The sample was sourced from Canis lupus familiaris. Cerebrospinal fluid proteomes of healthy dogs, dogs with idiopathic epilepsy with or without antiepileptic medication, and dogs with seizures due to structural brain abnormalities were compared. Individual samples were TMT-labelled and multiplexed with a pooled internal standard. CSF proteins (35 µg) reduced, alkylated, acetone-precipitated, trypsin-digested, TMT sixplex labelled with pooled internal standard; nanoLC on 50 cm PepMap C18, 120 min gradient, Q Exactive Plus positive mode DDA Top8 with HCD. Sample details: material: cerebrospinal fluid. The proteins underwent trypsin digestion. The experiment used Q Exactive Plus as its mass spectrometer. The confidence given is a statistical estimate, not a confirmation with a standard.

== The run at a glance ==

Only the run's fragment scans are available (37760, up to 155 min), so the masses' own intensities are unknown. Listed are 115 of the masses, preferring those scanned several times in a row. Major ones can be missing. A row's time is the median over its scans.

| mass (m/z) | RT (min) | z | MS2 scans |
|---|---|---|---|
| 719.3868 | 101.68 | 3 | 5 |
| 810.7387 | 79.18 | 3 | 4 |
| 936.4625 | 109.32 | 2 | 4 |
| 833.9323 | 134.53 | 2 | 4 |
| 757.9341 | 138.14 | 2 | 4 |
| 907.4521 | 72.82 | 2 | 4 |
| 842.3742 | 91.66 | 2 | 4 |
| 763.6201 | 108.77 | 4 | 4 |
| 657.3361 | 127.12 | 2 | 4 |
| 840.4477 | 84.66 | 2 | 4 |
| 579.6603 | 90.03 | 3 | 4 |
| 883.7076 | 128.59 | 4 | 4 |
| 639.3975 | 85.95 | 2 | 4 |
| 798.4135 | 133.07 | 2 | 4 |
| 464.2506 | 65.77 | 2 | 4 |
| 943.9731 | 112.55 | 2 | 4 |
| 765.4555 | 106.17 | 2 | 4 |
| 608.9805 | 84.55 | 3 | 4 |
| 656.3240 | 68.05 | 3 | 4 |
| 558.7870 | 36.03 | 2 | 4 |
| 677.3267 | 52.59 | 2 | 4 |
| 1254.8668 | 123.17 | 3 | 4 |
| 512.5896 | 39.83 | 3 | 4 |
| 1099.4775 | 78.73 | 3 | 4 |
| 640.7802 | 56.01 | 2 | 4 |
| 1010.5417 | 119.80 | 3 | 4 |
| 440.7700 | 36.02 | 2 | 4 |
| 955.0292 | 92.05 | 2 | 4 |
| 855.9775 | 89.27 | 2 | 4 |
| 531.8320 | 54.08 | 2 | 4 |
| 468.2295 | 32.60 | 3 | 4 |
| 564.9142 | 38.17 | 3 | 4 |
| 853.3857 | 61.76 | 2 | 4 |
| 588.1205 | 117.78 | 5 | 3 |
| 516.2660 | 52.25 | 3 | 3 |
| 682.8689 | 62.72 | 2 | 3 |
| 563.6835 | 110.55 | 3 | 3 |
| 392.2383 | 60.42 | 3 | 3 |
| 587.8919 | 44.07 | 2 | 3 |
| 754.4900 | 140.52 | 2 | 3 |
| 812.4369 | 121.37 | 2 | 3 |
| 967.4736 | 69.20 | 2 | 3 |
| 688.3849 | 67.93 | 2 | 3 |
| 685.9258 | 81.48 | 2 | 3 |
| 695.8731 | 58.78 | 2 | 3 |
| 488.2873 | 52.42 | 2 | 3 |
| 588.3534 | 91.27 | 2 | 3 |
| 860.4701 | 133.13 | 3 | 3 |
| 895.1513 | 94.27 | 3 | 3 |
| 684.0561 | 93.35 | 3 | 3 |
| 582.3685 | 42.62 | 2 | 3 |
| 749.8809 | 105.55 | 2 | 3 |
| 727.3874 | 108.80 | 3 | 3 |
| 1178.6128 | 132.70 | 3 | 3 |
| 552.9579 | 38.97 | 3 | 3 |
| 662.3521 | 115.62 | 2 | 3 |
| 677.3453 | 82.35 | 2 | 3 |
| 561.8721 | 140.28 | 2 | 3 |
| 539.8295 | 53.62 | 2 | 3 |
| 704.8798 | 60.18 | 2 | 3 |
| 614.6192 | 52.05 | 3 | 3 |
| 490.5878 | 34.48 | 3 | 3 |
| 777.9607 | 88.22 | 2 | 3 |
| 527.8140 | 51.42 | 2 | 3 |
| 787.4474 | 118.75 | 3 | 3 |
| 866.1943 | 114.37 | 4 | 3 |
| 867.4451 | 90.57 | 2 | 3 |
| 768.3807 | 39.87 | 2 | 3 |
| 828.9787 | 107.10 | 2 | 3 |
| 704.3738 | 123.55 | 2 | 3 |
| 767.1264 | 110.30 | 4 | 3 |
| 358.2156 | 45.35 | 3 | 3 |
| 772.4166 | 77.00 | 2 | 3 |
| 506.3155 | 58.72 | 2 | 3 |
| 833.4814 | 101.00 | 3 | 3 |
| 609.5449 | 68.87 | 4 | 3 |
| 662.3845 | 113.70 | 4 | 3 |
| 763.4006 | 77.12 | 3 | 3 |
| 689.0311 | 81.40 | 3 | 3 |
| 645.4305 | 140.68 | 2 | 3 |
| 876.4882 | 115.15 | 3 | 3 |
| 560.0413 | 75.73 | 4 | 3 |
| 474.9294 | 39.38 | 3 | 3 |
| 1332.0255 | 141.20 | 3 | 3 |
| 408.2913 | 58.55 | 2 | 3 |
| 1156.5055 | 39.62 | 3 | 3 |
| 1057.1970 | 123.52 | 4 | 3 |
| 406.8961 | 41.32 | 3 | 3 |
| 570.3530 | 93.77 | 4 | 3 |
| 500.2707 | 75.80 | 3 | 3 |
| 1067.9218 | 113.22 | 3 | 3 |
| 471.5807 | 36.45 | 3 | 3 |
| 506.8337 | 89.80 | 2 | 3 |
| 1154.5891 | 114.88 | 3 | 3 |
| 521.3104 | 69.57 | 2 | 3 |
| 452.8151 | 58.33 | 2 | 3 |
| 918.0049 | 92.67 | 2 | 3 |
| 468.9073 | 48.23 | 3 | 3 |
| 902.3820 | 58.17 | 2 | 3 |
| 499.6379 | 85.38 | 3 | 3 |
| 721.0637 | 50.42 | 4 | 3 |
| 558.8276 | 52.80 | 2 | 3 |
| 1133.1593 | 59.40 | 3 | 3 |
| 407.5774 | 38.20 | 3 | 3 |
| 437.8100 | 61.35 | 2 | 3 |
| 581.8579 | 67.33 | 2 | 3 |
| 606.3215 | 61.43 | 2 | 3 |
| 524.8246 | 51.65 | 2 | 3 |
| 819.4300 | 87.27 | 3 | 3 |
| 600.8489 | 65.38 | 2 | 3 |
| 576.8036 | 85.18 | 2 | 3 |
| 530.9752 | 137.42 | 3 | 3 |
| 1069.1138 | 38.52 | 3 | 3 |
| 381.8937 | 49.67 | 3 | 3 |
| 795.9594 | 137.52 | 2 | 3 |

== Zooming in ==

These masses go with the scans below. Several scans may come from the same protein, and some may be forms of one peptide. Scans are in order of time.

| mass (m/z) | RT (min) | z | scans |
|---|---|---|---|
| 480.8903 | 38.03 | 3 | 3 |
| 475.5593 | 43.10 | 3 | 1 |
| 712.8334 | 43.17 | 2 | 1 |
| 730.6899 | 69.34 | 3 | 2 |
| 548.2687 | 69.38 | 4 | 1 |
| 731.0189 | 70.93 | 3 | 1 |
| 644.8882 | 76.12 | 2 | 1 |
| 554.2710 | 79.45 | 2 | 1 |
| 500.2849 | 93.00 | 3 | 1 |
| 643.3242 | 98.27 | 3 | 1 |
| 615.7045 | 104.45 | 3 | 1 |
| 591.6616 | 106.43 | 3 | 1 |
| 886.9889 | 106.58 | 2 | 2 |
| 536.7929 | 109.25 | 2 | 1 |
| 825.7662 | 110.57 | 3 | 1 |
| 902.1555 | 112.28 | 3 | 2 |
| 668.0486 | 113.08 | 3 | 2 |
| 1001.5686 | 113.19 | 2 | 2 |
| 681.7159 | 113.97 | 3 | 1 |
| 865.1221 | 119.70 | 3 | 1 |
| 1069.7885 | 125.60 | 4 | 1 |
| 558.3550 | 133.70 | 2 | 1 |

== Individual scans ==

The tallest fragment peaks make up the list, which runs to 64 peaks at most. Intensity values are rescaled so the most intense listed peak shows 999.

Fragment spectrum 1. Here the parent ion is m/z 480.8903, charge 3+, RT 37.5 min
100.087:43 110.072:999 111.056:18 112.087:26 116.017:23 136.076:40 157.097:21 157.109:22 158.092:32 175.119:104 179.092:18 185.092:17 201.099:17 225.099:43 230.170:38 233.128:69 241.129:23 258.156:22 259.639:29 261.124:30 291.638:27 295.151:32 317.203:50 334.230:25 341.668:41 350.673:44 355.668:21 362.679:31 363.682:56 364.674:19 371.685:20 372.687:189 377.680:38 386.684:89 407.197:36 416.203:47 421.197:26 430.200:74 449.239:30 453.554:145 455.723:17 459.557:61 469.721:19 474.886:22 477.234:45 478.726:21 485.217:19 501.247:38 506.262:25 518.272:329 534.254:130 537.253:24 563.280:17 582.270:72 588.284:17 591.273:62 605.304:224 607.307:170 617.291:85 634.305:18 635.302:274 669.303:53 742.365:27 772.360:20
What each peak is:
110.072 → imm. H
518.272 → y4-CH4SO
635.302 → b4
605.304 → y5-CH4SO
607.307 → a4
534.254 → b3
175.119 → y1
386.684 → b5++
617.291 → b4-H2O
430.200 → b6++
582.270 → y4
233.128 → internal-PY-CO
459.557 → precursor-CH4SO+++
669.303 → y5
317.203 → b1
477.234 → b2
225.099 → internal-HS
136.076 → imm. Y
230.170 → tag ion
377.680 → b5-H2O++
158.092 → y1-NH3
261.124 → internal-PY
449.239 → a2
259.639 → y4-CH4SO++
742.365 → y6-CH4SO
291.638 → y4++
421.197 → b6-H2O++
112.087 → imm. R-NH3
506.262 → a3
157.109 → y1-H2O
258.156 → y2-CH4SO
474.886 → precursor-H2O+++
157.097 → internal-SP-CO
478.726 → b7++
772.360 → b5
469.721 → b7-H2O++
485.217 → y3
185.092 → internal-SP
Sequence: (tmt)-SC(cam)GTHSPYM(ox)R (confidence 0.99)
Source protein: Autotaxin (ENPP2, A0A8C0MLE8)

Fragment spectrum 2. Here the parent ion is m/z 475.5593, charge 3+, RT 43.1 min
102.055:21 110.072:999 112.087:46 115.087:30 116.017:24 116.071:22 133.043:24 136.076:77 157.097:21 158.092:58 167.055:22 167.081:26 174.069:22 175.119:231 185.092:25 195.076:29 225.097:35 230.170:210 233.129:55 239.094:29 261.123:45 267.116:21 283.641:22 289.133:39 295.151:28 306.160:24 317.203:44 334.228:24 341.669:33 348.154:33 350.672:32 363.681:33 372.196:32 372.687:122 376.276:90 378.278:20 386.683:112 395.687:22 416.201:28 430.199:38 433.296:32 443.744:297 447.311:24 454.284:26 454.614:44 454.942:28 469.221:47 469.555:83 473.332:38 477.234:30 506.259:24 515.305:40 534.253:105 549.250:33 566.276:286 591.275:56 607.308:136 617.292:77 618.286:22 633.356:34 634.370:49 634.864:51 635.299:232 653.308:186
Against scan 1, this peptide measures about 15.99 Da lighter. Shared peaks include scan 1's b1, b2, b3, b4, b5++, b6++ and y1. Moved by the same mass, divided by the ion's charge: that scan's y3 to 469.221, y4 to 566.276, y4++ to 283.641, y5 to 653.308.
What each peak is:
110.072 → imm. H
566.276 → y4
635.299 → b4
175.119 → y1
230.170 → tag ion
653.308 → y5
607.308 → a4
386.683 → b5++
534.253 → b3
469.555 → precursor-H2O+++
136.076 → imm. Y
617.292 → b4-H2O
158.092 → y1-NH3
233.129 → internal-PY-CO
469.221 → y3
112.087 → imm. R-NH3
261.123 → internal-PY
317.203 → b1
289.133 → y2-NH3
430.199 → b6++
225.097 → internal-HS
348.154 → internal-SPY
549.250 → y4-NH3
477.234 → b2
167.081 → internal-SP-H2O
185.092 → internal-SP
133.043 → imm. C(cam)
306.160 → y2
506.259 → a3
395.687 → y6++
283.641 → y4++
157.097 → internal-SP-CO
Sequence: (tmt)-SC(cam)GTHSPYMR (confidence 0.99)
Source protein: Autotaxin (ENPP2, A0A8C0MLE8)

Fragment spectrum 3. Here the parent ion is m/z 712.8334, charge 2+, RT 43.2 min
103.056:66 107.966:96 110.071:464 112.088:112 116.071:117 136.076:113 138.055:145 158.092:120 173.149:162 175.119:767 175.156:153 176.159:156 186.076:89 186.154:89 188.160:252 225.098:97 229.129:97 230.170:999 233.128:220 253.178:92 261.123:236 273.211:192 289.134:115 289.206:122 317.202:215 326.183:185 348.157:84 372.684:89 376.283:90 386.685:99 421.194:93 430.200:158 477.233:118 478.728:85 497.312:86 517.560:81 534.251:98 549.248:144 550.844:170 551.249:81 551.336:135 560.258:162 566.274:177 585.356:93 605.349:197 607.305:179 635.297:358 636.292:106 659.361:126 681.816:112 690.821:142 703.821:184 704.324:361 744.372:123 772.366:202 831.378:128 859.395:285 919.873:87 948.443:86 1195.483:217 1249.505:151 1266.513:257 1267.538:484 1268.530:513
The same neutral mass as scan 2, at another charge and at about the same time. The peaks in common include that scan's b1, b2, b3, b4, b5++, b6++, y1 and y4.
What each peak is:
230.170 → tag ion
175.119 → y1
110.071 → imm. H
704.324 → precursor-NH3++
635.297 → b4
859.395 → b6
317.202 → b1
772.366 → b5
703.821 → precursor-H2O++
607.305 → a4
566.274 → y4
560.258 → b8++
430.200 → b6++
549.248 → y4-NH3
289.206 → a1
158.092 → y1-NH3
477.233 → b2
289.134 → y2-NH3
136.076 → imm. Y
112.088 → imm. R-NH3
386.685 → b5++
534.251 → b3
421.194 → b6-H2O++
948.443 → y8
478.728 → b7++
348.157 → internal-SPY
551.249 → b8-H2O++
Sequence: (tmt)-SC(cam)GTHSPYMR (confidence 0.99)
Source protein: Autotaxin (ENPP2, A0A8C0MLE8)

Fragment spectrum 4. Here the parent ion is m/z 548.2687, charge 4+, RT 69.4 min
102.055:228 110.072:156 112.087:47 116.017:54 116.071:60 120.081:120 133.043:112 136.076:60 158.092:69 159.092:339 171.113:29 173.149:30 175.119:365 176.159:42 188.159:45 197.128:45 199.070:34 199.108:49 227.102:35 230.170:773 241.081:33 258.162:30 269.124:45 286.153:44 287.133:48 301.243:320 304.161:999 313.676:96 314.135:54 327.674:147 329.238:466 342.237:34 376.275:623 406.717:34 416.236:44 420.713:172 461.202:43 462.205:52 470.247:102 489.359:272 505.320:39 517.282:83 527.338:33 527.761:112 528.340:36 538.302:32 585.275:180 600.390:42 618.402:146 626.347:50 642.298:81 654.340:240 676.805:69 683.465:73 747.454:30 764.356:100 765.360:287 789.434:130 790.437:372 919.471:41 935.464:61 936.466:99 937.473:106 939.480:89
What each peak is:
230.170 → tag ion
376.275 → y1
159.092 → imm. W
489.359 → y2
654.340 → b4
102.055 → imm. E
585.275 → b8++
420.713 → b5++
110.072 → imm. H
327.674 → b4++
618.402 → y3
133.043 → imm. C(cam)
527.761 → b7++
470.247 → b6++
939.480 → b6
517.282 → b3
642.298 → b9++
626.347 → a4
416.236 → b2
600.390 → y3-H2O
Sequence: (tmt)-GETHWVDDNC(cam)EEIK(tmt) (confidence 0.99)
Source protein: Autotaxin (ENPP2, A0A8C0MLE8)

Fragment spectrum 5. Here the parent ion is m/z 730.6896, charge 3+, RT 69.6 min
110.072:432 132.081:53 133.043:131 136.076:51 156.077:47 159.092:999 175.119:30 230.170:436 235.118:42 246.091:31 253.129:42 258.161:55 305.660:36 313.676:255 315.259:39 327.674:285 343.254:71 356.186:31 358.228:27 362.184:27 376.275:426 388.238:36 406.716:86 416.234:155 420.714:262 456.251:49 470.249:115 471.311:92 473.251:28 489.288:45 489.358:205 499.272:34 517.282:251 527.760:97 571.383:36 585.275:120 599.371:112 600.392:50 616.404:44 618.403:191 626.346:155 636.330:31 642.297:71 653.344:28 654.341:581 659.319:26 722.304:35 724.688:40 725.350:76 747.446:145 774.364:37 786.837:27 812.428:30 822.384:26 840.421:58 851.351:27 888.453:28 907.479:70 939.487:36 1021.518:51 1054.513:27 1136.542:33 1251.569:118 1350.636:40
Same neutral mass as scan 4, in a different charge state and at about the same time. Shared peaks include scan 4's b6, b6++, b7++, b8++, b9++, y1, y2 and y3.
What each peak is:
159.092 → imm. W
654.341 → b4
230.170 → tag ion
110.072 → imm. H
376.275 → y1
327.674 → b4++
420.714 → b5++
517.282 → b3
489.358 → y2
618.403 → y3
626.346 → a4
416.234 → b2
747.446 → y4
133.043 → imm. C(cam)
585.275 → b8++
1251.569 → y8
470.249 → b6++
527.760 → b7++
642.297 → b9++
907.479 → y5
840.421 → b5
1021.518 → y6
600.392 → y3-H2O
489.288 → a3
724.688 → precursor-H2O+++
1350.636 → y9
939.487 → b6
388.238 → a2
722.304 → b10++
499.272 → b3-H2O
1136.542 → y7
636.330 → b4-H2O
812.428 → a5
851.351 → b12++
1054.513 → b7
786.837 → b11++
Sequence: (tmt)-GETHWVDDNC(cam)EEIK(tmt) (confidence 0.99)
Source protein: Autotaxin (ENPP2, A0A8C0MLE8)

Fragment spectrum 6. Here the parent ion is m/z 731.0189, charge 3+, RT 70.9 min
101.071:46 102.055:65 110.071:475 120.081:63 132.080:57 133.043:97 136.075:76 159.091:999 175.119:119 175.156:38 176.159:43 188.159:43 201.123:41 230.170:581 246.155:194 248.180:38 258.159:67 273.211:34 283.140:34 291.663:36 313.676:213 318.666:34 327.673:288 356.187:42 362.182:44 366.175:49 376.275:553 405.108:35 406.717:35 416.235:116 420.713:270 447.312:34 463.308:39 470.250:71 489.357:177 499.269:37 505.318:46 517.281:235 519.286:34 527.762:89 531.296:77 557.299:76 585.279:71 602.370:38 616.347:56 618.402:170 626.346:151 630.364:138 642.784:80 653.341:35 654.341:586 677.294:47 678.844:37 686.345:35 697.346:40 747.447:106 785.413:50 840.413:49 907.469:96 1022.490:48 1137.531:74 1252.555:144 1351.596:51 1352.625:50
Relative to scan 5, this peptide measures about 0.99 Da heavier. The peaks in common include that scan's b6++, b7++, b8++, y1, y2, y3, y4 and y5. Shifted by that mass, divided by the ion's charge: scan 5's b9++ to 642.784, y6 to 1022.490, y7 to 1137.531, y8 to 1252.555.
What each peak is:
159.091 → imm. W
654.341 → b4
230.170 → tag ion
376.275 → y1
110.071 → imm. H
327.673 → b4++
420.713 → b5++
517.281 → b3
489.357 → y2
618.402 → y3
626.346 → a4
1252.555 → y8
416.235 → b2
747.447 → y4
133.043 → imm. C(cam)
907.469 → y5
527.762 → b7++
642.784 → b9++
1137.531 → y7
470.250 → b6++
585.279 → b8++
102.055 → imm. E
840.413 → b5
1022.490 → y6
499.269 → b3-H2O
405.108 → internal-N(deam)C(cam)E
318.666 → b4-H2O++
Sequence: (tmt)-GETHWVDDN(deam)C(cam)EEIK(tmt) (confidence 0.99)
Source protein: Autotaxin (ENPP2, A0A8C0MLE8)

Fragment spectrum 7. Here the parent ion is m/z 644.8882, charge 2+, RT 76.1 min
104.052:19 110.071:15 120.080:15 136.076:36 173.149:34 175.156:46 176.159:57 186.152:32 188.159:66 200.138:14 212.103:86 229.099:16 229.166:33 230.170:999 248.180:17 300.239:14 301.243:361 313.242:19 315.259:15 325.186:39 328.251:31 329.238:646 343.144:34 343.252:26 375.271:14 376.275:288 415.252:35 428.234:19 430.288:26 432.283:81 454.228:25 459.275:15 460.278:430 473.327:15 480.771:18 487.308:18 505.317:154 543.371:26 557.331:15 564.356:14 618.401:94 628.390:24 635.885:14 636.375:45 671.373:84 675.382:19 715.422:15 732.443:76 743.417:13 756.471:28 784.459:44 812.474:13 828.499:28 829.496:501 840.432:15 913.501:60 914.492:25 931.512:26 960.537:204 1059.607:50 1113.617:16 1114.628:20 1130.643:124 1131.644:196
What each peak is:
230.170 → tag ion
329.238 → b1
829.496 → y5
460.278 → b2
301.243 → a1
376.275 → y1
960.537 → y6
505.317 → y2
618.401 → y3
212.103 → internal-PN
671.373 → b4
432.283 → a2
732.443 → y4
913.501 → b6
636.375 → precursor-NH3++
784.459 → b5
325.186 → internal-PNI
415.252 → y5++
343.144 → internal-MPN
454.228 → internal-PNIE
104.052 → imm. M
487.308 → y2-H2O
480.771 → y6++
229.099 → internal-MP
715.422 → y4-NH3
557.331 → b3
635.885 → precursor-H2O++
812.474 → y5-NH3
Sequence: (tmt)-VMPNIEK(tmt) (confidence 0.99)
Source protein: Autotaxin (ENPP2, A0A8C0MLE8)

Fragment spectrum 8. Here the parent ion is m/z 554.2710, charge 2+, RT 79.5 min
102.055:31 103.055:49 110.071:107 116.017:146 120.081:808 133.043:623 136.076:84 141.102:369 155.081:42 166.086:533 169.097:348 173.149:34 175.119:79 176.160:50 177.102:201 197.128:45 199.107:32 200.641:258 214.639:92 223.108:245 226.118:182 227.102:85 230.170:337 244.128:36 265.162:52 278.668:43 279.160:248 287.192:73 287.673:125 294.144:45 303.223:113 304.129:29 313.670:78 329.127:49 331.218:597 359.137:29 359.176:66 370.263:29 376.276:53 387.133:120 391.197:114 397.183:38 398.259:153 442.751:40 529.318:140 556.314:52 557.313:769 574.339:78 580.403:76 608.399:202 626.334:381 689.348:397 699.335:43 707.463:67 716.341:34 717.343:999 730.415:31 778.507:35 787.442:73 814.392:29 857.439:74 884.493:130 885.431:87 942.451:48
What each peak is:
717.343 → b4
120.081 → imm. F
557.313 → b3
133.043 → imm. C(cam)
331.218 → b1
166.086 → y1
689.348 → a4
141.102 → internal-PA-CO
169.097 → internal-PA
230.170 → tag ion
223.108 → y2
226.118 → internal-PAG
529.318 → a3
387.133 → internal-PEC(cam)
391.197 → y4
303.223 → a1
885.431 → b6
227.102 → internal-PE
857.439 → a6
329.127 → internal-C(cam)PA
942.451 → b7
294.144 → y3
699.335 → b4-H2O
199.107 → internal-PE-CO
102.055 → imm. E
814.392 → b5
Sequence: (tmt)-TPEC(cam)PAGF (confidence 0.99)
Source protein: Autotaxin (ENPP2, A0A8C0MLE8)

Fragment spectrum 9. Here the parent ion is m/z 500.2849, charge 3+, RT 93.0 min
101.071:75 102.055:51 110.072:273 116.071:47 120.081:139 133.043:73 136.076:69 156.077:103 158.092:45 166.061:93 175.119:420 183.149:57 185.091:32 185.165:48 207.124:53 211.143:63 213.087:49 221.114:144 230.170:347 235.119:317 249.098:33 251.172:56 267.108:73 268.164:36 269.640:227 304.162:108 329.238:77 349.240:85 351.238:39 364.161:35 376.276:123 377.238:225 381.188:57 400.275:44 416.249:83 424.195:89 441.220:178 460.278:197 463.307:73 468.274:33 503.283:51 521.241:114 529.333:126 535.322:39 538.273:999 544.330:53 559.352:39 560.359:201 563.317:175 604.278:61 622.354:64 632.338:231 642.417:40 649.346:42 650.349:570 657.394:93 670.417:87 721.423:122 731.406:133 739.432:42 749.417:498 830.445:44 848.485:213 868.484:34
What each peak is:
538.273 → y4
650.349 → b3
749.417 → b4
175.119 → y1
230.170 → tag ion
235.119 → internal-PH
110.072 → imm. H
632.338 → b3-H2O
269.640 → y4++
377.238 → b1
848.485 → b5
441.220 → y3
563.317 → b2
221.114 → y3++
120.081 → imm. F
731.406 → b4-H2O
721.423 → a4
521.241 → y4-NH3
304.162 → y2
424.195 → y3-NH3
349.240 → a1
416.249 → y7-H2O++
267.108 → internal-HE
622.354 → a3
211.143 → internal-IP
183.149 → internal-IP-CO
207.124 → internal-PH-CO
102.055 → imm. E
158.092 → y1-NH3
535.322 → a2
364.161 → internal-PHE
249.098 → internal-HE-H2O
Sequence: (tmt)-FWSVVIPHER (confidence 0.99)
Source protein: Autotaxin (ENPP2, A0A8C0MLE8)

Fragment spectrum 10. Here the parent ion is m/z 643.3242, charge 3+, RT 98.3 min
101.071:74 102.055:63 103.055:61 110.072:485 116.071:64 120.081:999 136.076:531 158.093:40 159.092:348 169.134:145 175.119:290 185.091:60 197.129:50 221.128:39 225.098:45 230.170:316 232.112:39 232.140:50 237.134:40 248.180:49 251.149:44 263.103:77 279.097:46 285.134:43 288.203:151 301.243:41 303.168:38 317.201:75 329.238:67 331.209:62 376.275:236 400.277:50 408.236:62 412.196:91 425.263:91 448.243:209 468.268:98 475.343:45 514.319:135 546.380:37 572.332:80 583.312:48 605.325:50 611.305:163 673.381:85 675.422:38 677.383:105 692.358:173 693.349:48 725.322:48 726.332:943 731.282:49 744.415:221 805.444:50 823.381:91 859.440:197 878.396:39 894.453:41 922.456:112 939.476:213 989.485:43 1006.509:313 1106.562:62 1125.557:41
What each peak is:
120.081 → imm. F
726.332 → b4
136.076 → imm. Y
110.072 → imm. H
230.170 → tag ion
1006.509 → y8
175.119 → y1
744.415 → y6
448.243 → b2
859.440 → y7
611.305 → b3
288.203 → y2
169.134 → internal-PV-CO
922.456 → b6
823.381 → b5
425.263 → y3
673.381 → y5
572.332 → y4
263.103 → internal-FD
317.201 → b1
408.236 → y3-NH3
197.129 → internal-PV
583.312 → a3
279.097 → internal-YD
251.149 → internal-HL
285.134 → internal-FH
989.485 → y8-NH3
894.453 → a6
158.093 → y1-NH3
Sequence: (tmt)-SMYDPVFDATFHLR (confidence 0.99)
Source protein: Autotaxin (ENPP2, A0A8C0MLE8)

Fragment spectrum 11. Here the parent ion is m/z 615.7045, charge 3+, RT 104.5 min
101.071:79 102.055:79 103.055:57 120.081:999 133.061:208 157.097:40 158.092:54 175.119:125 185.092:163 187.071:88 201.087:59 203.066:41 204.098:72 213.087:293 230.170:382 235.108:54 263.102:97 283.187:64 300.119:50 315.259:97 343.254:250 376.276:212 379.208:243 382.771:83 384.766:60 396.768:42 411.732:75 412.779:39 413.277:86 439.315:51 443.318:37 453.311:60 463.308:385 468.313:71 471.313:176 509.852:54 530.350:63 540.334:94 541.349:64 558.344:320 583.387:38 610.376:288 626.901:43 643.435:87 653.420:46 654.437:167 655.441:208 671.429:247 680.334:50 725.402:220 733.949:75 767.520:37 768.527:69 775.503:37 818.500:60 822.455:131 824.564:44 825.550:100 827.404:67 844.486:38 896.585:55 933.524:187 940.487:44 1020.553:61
What each peak is:
120.081 → imm. F
230.170 → tag ion
379.208 → y3
175.119 → y1
733.949 → b11++
468.313 → b2-NH3
827.404 → y7
283.187 → b3-NH3++
453.311 → b6++
158.092 → y1-NH3
509.852 → b7++
680.334 → y6
940.487 → y8
626.901 → b9++
396.768 → b5++
583.387 → b8++
775.503 → b5-NH3
Sequence: (tmt)-VRPPLIIFSVDGFR (confidence 0.99)
Source protein: Autotaxin (ENPP2, A0A8C0MLE8)

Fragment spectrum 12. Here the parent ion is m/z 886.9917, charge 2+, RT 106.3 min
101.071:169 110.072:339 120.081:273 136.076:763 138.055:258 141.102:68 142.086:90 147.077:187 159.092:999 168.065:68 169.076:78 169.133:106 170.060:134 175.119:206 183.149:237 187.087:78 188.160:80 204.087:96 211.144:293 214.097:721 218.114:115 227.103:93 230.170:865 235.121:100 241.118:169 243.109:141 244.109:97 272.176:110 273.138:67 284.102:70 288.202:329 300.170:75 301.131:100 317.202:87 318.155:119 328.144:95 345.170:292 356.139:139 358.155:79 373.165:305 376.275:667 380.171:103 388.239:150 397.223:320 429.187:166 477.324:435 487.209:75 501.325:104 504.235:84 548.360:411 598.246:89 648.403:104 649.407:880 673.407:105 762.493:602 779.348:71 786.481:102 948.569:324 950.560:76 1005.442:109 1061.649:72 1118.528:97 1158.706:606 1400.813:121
What each peak is:
159.092 → imm. W
649.407 → y4
230.170 → tag ion
376.275 → y1
1158.706 → y8
762.493 → y5
477.324 → y2
548.360 → y3
948.569 → y6
397.223 → internal-PLW
373.165 → b2
211.144 → internal-PL
345.170 → a2
183.149 → internal-PL-CO
101.071 → imm. Q
429.187 → internal-WGGQ
243.109 → internal-GGQ
1400.813 → y11
272.176 → internal-LW-CO
301.131 → internal-WGG
244.109 → internal-WG
598.246 → b5-NH3
487.209 → b4
300.170 → internal-LW
1061.649 → y7
Sequence: WWGGQPLWITATK(tmt) (confidence 0.99)
Source protein: Autotaxin (ENPP2, A0A8C0MLE8)

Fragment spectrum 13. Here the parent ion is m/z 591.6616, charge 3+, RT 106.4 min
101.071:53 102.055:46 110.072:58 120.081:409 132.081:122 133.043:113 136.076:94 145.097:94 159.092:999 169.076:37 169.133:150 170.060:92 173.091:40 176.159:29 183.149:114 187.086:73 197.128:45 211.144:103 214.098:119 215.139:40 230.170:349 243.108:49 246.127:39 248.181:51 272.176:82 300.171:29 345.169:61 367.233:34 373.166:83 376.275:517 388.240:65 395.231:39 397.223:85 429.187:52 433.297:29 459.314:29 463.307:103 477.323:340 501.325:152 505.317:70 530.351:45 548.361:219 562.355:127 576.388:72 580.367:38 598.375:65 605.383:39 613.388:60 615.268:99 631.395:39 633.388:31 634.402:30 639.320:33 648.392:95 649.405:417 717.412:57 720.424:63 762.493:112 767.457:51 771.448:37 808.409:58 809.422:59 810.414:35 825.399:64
The same neutral mass as scan 12, in a different charge state and at about the same time. The peaks in common include scan 12's b2, y1, y2, y3, y4 and y5.
What each peak is:
159.092 → imm. W
376.275 → y1
649.405 → y4
230.170 → tag ion
477.323 → y2
548.361 → y3
183.149 → internal-PL-CO
762.493 → y5
211.144 → internal-PL
615.268 → b5
145.097 → internal-TA-CO
397.223 → internal-PLW
373.166 → b2
272.176 → internal-LW-CO
825.399 → b7
345.169 → a2
101.071 → imm. Q
429.187 → internal-WGGQ
243.108 → internal-GGQ
197.128 → internal-IT-H2O
530.351 → y3-H2O
173.091 → internal-TA
215.139 → internal-IT
631.395 → y4-H2O
459.314 → y2-H2O
300.171 → internal-LW
Sequence: WWGGQPLWITATK(tmt) (confidence 0.99)
Source protein: Autotaxin (ENPP2, A0A8C0MLE8)

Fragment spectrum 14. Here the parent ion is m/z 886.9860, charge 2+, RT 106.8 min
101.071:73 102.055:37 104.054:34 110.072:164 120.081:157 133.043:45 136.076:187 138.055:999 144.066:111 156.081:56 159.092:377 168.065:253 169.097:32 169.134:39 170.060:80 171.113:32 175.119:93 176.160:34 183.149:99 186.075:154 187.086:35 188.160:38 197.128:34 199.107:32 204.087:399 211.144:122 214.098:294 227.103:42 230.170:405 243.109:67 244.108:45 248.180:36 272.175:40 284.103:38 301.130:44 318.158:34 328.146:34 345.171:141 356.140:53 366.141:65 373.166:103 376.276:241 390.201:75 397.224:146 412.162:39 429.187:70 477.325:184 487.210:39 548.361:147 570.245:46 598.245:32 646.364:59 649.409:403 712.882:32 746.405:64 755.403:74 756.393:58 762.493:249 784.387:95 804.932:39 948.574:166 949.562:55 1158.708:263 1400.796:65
Same neutral mass as scan 13, in a different charge state and at about the same time. The peaks in common include scan 13's b2, y1, y2, y3, y4 and y5.
What each peak is:
230.170 → tag ion
649.409 → y4
159.092 → imm. W
1158.708 → y8
762.493 → y5
376.276 → y1
477.325 → y2
948.574 → y6
548.361 → y3
397.224 → internal-PLW
345.171 → a2
373.166 → b2
101.071 → imm. Q
429.187 → internal-WGGQ
243.109 → internal-GGQ
301.130 → internal-WGG
487.210 → b4
598.245 → b5-NH3
Sequence: WWGGQPLWITATK(tmt) (confidence 0.99)
Source protein: Autotaxin (ENPP2, A0A8C0MLE8)

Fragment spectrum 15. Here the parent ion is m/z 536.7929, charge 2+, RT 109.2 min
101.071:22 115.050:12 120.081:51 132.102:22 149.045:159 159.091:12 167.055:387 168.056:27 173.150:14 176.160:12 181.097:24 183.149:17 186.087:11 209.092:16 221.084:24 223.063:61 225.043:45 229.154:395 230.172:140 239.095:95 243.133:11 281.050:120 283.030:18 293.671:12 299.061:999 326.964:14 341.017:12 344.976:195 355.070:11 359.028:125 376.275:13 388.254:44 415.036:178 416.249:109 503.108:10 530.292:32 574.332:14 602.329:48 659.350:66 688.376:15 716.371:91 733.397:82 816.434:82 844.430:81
What each peak is:
229.154 → y2
230.172 → tag ion
416.249 → b1
716.371 → b4
816.434 → a5
844.430 → b5
659.350 → b3
602.329 → b2
388.254 → a1
101.071 → imm. Q
132.102 → y1
688.376 → a4
574.332 → a2
159.091 → imm. W
Sequence: (tmt)-WWGGQPL (confidence 0.98)
Source protein: Autotaxin (ENPP2, A0A8C0MLE8)

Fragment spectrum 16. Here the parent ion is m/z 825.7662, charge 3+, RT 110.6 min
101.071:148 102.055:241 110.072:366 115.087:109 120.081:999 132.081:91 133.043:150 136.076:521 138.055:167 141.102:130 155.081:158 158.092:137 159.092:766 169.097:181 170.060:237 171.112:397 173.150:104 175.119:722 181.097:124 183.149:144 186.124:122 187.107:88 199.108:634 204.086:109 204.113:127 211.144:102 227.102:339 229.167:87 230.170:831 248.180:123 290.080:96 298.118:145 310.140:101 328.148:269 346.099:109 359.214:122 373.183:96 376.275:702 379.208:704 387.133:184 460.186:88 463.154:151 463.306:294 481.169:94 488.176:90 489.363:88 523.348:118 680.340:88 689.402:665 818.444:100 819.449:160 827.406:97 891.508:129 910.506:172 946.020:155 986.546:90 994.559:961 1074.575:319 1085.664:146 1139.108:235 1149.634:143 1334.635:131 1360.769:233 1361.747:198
Relative to scan 11, the neutral mass is about 630.19 Da heavier. Shared peaks include that scan's y1, y3, y6 and y7.
What each peak is:
120.081 → imm. F
994.559 → y18++
175.119 → y1
379.208 → y3
199.108 → b2
171.112 → a2
227.102 → internal-PE
1074.575 → y19++
328.148 → b3
102.055 → imm. E
1139.108 → y20++
1360.769 → y12
387.133 → internal-PEC(cam)
169.097 → internal-PA
910.506 → y16++
946.020 → y17++
133.043 → imm. C(cam)
183.149 → internal-PL-CO
1149.634 → y10-NH3
158.092 → y1-NH3
141.102 → internal-PA-CO
181.097 → b2-H2O
211.144 → internal-PL
310.140 → b3-H2O
827.406 → y7
290.080 → internal-EC(cam)
488.176 → b4
680.340 → y6
460.186 → a4
187.107 → internal-SV
Sequence: TPEC(cam)PAGFVRPPLIIFSVDGFR (confidence 0.90)
Source protein: Autotaxin (ENPP2, A0A8C0MLE8)

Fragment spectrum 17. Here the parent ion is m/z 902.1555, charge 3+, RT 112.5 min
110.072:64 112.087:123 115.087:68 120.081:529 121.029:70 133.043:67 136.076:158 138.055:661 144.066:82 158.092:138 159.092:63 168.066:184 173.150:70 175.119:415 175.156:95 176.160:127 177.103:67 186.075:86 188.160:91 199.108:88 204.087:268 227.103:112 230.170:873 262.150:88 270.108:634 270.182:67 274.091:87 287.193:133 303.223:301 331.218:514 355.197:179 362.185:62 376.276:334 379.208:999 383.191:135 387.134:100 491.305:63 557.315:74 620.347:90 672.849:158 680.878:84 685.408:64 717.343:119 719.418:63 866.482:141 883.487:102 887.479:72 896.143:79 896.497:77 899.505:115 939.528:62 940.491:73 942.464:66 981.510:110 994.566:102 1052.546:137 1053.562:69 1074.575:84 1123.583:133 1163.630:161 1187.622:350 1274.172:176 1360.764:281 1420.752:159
Compared with scan 16, this peptide measures about 229.17 Da heavier. Shared peaks include scan 16's y1, y3, y12, y18++ and y19++. Moved by the same mass: that scan's b3 to 557.315, b4 to 717.343.
What each peak is:
379.208 → y3
230.170 → tag ion
120.081 → imm. F
331.218 → b1
175.119 → y1
1187.622 → y21++
303.223 → a1
1360.764 → y12
1163.630 → b19++
672.849 → b10++
158.092 → y1-NH3
112.087 → imm. R-NH3
717.343 → b4
227.103 → internal-PE
994.566 → y18++
387.134 → internal-PEC(cam)
199.108 → internal-PE-CO
680.878 → y12++
1074.575 → y19++
896.143 → precursor-H2O+++
557.315 → b3
940.491 → y8
133.043 → imm. C(cam)
942.464 → b7
939.528 → b15++
362.185 → y3-NH3
Sequence: (tmt)-TPEC(cam)PAGFVRPPLIIFSVDGFR (confidence 0.90)
Source protein: Autotaxin (ENPP2, A0A8C0MLE8)

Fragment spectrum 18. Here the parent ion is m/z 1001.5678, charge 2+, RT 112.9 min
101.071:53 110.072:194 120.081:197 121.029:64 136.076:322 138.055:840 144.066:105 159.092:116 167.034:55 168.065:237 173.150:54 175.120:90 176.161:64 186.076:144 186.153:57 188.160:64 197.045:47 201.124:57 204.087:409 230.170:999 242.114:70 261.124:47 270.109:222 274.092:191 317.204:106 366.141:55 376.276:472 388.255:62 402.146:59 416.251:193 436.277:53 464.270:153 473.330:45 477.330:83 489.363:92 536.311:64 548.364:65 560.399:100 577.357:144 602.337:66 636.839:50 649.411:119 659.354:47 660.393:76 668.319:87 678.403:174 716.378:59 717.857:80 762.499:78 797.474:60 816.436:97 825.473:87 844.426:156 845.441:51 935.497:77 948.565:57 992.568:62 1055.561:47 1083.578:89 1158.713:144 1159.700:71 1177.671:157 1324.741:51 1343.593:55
Relative to scan 12, this peptide measures about 229.15 Da heavier. Recurring here: scan 12's y1, y2, y3, y4, y5, y6 and y8. Moved by the same mass: that scan's b4 to 716.378.
What each peak is:
230.170 → tag ion
376.276 → y1
416.251 → b1
844.426 → b5
1158.713 → y8
649.411 → y4
159.092 → imm. W
816.436 → a5
477.330 → y2
762.499 → y5
602.337 → b2
548.364 → y3
388.255 → a1
992.568 → precursor-H2O++
716.378 → b4
948.565 → y6
101.071 → imm. Q
659.354 → b3
Sequence: (tmt)-WWGGQPLWITATK(tmt) (confidence 0.99)
Source protein: Autotaxin (ENPP2, A0A8C0MLE8)

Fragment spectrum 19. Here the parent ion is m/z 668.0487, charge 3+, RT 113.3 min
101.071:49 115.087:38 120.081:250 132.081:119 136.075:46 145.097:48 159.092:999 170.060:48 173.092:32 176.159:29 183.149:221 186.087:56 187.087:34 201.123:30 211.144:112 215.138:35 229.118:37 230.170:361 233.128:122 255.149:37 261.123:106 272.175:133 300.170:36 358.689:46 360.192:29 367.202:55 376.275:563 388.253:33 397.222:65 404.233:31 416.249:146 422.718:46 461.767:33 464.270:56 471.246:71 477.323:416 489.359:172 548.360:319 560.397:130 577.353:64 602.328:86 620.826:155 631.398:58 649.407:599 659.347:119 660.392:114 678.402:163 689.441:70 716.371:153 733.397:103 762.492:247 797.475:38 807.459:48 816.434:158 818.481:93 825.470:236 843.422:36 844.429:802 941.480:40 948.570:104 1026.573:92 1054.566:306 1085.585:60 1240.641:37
The same neutral mass as scan 18, in a different charge state and at about the same time. Shared peaks include that scan's b4, b5, y1, y2, y3, y4, y5 and y6.
What each peak is:
159.092 → imm. W
844.429 → b5
649.407 → y4
376.275 → y1
477.323 → y2
230.170 → tag ion
548.360 → y3
1054.566 → b7
762.492 → y5
183.149 → internal-PL-CO
816.434 → a5
716.371 → b4
416.249 → b1
272.175 → internal-LW-CO
659.347 → b3
211.144 → internal-PL
948.570 → y6
1026.573 → a7
602.328 → b2
397.222 → internal-PLW
631.398 → y4-H2O
186.087 → internal-GQ
101.071 → imm. Q
145.097 → internal-TA-CO
941.480 → b6
1240.641 → b8
300.170 → internal-LW
215.138 → internal-IT
388.253 → a1
173.092 → internal-TA
Sequence: (tmt)-WWGGQPLWITATK(tmt) (confidence 0.99)
Source protein: Autotaxin (ENPP2, A0A8C0MLE8)

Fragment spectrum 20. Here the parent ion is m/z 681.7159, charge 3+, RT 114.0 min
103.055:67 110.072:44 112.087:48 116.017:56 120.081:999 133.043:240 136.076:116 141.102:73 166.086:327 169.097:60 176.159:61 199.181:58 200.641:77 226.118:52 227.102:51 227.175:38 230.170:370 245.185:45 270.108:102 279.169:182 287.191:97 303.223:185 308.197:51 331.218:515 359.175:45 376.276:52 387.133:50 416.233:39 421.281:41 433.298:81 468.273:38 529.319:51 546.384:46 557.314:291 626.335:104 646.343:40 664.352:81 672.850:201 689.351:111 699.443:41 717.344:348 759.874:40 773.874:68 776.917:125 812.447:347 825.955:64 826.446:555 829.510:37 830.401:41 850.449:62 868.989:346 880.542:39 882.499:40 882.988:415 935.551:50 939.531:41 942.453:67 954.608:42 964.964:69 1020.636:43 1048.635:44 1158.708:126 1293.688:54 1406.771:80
Against scan 17, this peptide measures about 661.32 Da lighter. Shared peaks include that scan's b1, b3, b4, b7, b10++ and b15++. Moved by the same mass: scan 17's y8 to 279.169 (y2 here), y12 to 699.443 (y6 here).
What each peak is:
120.081 → imm. F
826.446 → b13++
331.218 → b1
882.988 → b14++
230.170 → tag ion
717.344 → b4
166.086 → y1
557.314 → b3
133.043 → imm. C(cam)
672.850 → b10++
303.223 → a1
279.169 → y2
1158.708 → y10
689.351 → a4
141.102 → internal-PA-CO
942.453 → b7
169.097 → internal-PA
199.181 → internal-LI-CO
226.118 → internal-PAG
529.319 → a3
227.102 → internal-PE
308.197 → internal-PPL
387.133 → internal-PEC(cam)
112.087 → imm. R-NH3
954.608 → y8
421.281 → internal-PPLI
699.443 → y6
939.531 → b15++
227.175 → internal-LI
Sequence: (tmt)-TPEC(cam)PAGFVRPPLIIF (confidence 0.99)
Source protein: Autotaxin (ENPP2, A0A8C0MLE8)

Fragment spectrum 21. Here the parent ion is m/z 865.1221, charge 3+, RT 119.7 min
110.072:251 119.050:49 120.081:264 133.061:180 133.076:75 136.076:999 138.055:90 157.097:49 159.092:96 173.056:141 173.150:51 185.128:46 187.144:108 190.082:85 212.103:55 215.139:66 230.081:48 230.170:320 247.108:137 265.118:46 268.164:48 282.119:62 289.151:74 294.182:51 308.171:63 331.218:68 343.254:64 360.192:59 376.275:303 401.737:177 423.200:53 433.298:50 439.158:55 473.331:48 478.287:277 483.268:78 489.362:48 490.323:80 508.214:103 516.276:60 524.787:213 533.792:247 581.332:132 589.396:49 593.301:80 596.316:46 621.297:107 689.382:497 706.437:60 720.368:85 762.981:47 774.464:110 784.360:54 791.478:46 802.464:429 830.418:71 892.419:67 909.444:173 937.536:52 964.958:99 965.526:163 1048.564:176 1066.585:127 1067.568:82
What each peak is:
136.076 → imm. Y
689.382 → b4
802.464 → b5
230.170 → tag ion
478.287 → b2
120.081 → imm. F
110.072 → imm. H
133.061 → y1
1048.564 → b7-H2O
909.444 → y9
965.526 → b6
173.056 → y2-NH3
247.108 → internal-YT-H2O
1066.585 → b7
187.144 → internal-TL-CO
621.297 → internal-PESHGI
508.214 → internal-PESHG
190.082 → y2
593.301 → y11++
289.151 → y3
331.218 → b1
892.419 → y9-NH3
215.139 → internal-TL
308.171 → internal-HGI
282.119 → internal-SHG
212.103 → internal-PN
937.536 → a6
157.097 → internal-VG
265.118 → internal-YT
596.316 → y6
185.128 → internal-LA
Sequence: (tmt)-TFPNLYTLATGLYPESHGIVGN (confidence 0.99)
Source protein: Autotaxin (ENPP2, A0A8C0MLE8)

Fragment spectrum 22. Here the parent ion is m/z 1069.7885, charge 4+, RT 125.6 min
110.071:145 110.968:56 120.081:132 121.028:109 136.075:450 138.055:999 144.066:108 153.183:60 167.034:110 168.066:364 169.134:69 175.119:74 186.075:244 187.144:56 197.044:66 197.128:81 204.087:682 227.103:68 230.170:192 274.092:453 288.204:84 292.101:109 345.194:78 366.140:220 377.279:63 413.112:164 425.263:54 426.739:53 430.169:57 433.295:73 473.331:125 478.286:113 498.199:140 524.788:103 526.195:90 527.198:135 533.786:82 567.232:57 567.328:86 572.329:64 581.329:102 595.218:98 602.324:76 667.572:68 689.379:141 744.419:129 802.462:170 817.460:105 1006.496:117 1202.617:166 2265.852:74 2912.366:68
What each peak is:
136.075 → imm. Y
230.170 → tag ion
802.462 → b5
1202.617 → y10
110.071 → imm. H
689.379 → b4
120.081 → imm. F
744.419 → y6
1006.496 → y8
478.286 → b2
288.204 → y2
175.119 → y1
572.329 → y4
425.263 → y3
Sequence: (tmt)-TFPNLYTLATGLYPESHGIVGNSMYDPVFDATFHLR as its M+3 isotope (confidence 0.85) / (tmt)-TFPNLYTLATGLYPESHGIVGN(deam)SMYDPVFDATFHLR as its M+2 isotope (confidence 0.05)
Source protein: Autotaxin (ENPP2, A0A8C0MLE8)

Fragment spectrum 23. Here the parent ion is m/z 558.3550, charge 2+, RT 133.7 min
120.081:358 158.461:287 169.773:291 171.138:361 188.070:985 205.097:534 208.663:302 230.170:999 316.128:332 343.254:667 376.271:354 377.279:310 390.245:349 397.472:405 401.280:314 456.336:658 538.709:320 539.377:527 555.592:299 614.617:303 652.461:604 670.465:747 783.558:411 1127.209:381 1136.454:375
What each peak is:
230.170 → tag ion
670.465 → b4
343.254 → b1
456.336 → b2
652.461 → b4-H2O
205.097 → y1
539.377 → b3-H2O
783.558 → b5
316.128 → y2-NH3
Sequence: (tmt)-ILTILQW (confidence 0.99)
Source protein: Autotaxin (ENPP2, A0A8C0MLE8)

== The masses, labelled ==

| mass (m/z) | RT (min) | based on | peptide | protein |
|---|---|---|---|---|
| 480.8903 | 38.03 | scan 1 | (tmt)-SC(cam)GTHSPYM(ox)R | ENPP2 |
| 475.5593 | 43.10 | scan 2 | (tmt)-SC(cam)GTHSPYMR | ENPP2 |
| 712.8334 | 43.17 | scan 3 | (tmt)-SC(cam)GTHSPYMR | ENPP2 |
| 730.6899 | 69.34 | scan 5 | (tmt)-GETHWVDDNC(cam)EEIK(tmt) | ENPP2 |
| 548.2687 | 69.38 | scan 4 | (tmt)-GETHWVDDNC(cam)EEIK(tmt) | ENPP2 |
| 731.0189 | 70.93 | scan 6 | (tmt)-GETHWVDDN(deam)C(cam)EEIK(tmt) | ENPP2 |
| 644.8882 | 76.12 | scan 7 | (tmt)-VMPNIEK(tmt) | ENPP2 |
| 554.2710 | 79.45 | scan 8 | (tmt)-TPEC(cam)PAGF | ENPP2 |
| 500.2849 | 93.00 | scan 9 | (tmt)-FWSVVIPHER | ENPP2 |
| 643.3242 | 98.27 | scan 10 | (tmt)-SMYDPVFDATFHLR | ENPP2 |
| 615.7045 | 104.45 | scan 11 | (tmt)-VRPPLIIFSVDGFR | ENPP2 |
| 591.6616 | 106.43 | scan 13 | WWGGQPLWITATK(tmt) | ENPP2 |
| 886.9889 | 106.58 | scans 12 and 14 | WWGGQPLWITATK(tmt) | ENPP2 |
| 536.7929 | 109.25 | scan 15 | (tmt)-WWGGQPL | ENPP2 |
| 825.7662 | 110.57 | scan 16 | TPEC(cam)PAGFVRPPLIIFSVDGFR | ENPP2 |
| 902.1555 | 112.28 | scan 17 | (tmt)-TPEC(cam)PAGFVRPPLIIFSVDGFR | ENPP2 |
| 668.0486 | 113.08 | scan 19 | (tmt)-WWGGQPLWITATK(tmt) | ENPP2 |
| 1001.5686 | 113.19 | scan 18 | (tmt)-WWGGQPLWITATK(tmt) | ENPP2 |
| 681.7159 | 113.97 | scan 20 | (tmt)-TPEC(cam)PAGFVRPPLIIF | ENPP2 |
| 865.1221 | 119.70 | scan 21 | (tmt)-TFPNLYTLATGLYPESHGIVGN | ENPP2 |
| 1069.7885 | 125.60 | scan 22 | (tmt)-TFPNLYTLATGLYPESHGIVGNSMYDPVFDATFHLR as its M+3 isotope | ENPP2 |
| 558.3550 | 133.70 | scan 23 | (tmt)-ILTILQW | ENPP2 |

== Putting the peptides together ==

- Scans 1, 2, 3, 4, 5, 6, 7, 8, 9, 10, 11, 12, 13, 14, 15, 16, 17, 18, 19, 20, 21, 22 and 23: 14 peptides of Autotaxin (ENPP2, A0A8C0MLE8). These scans cover residues 235-270, 280-286, 289-298, 305-340, 349-361, 370-379 and 381-387 of its 983 residues.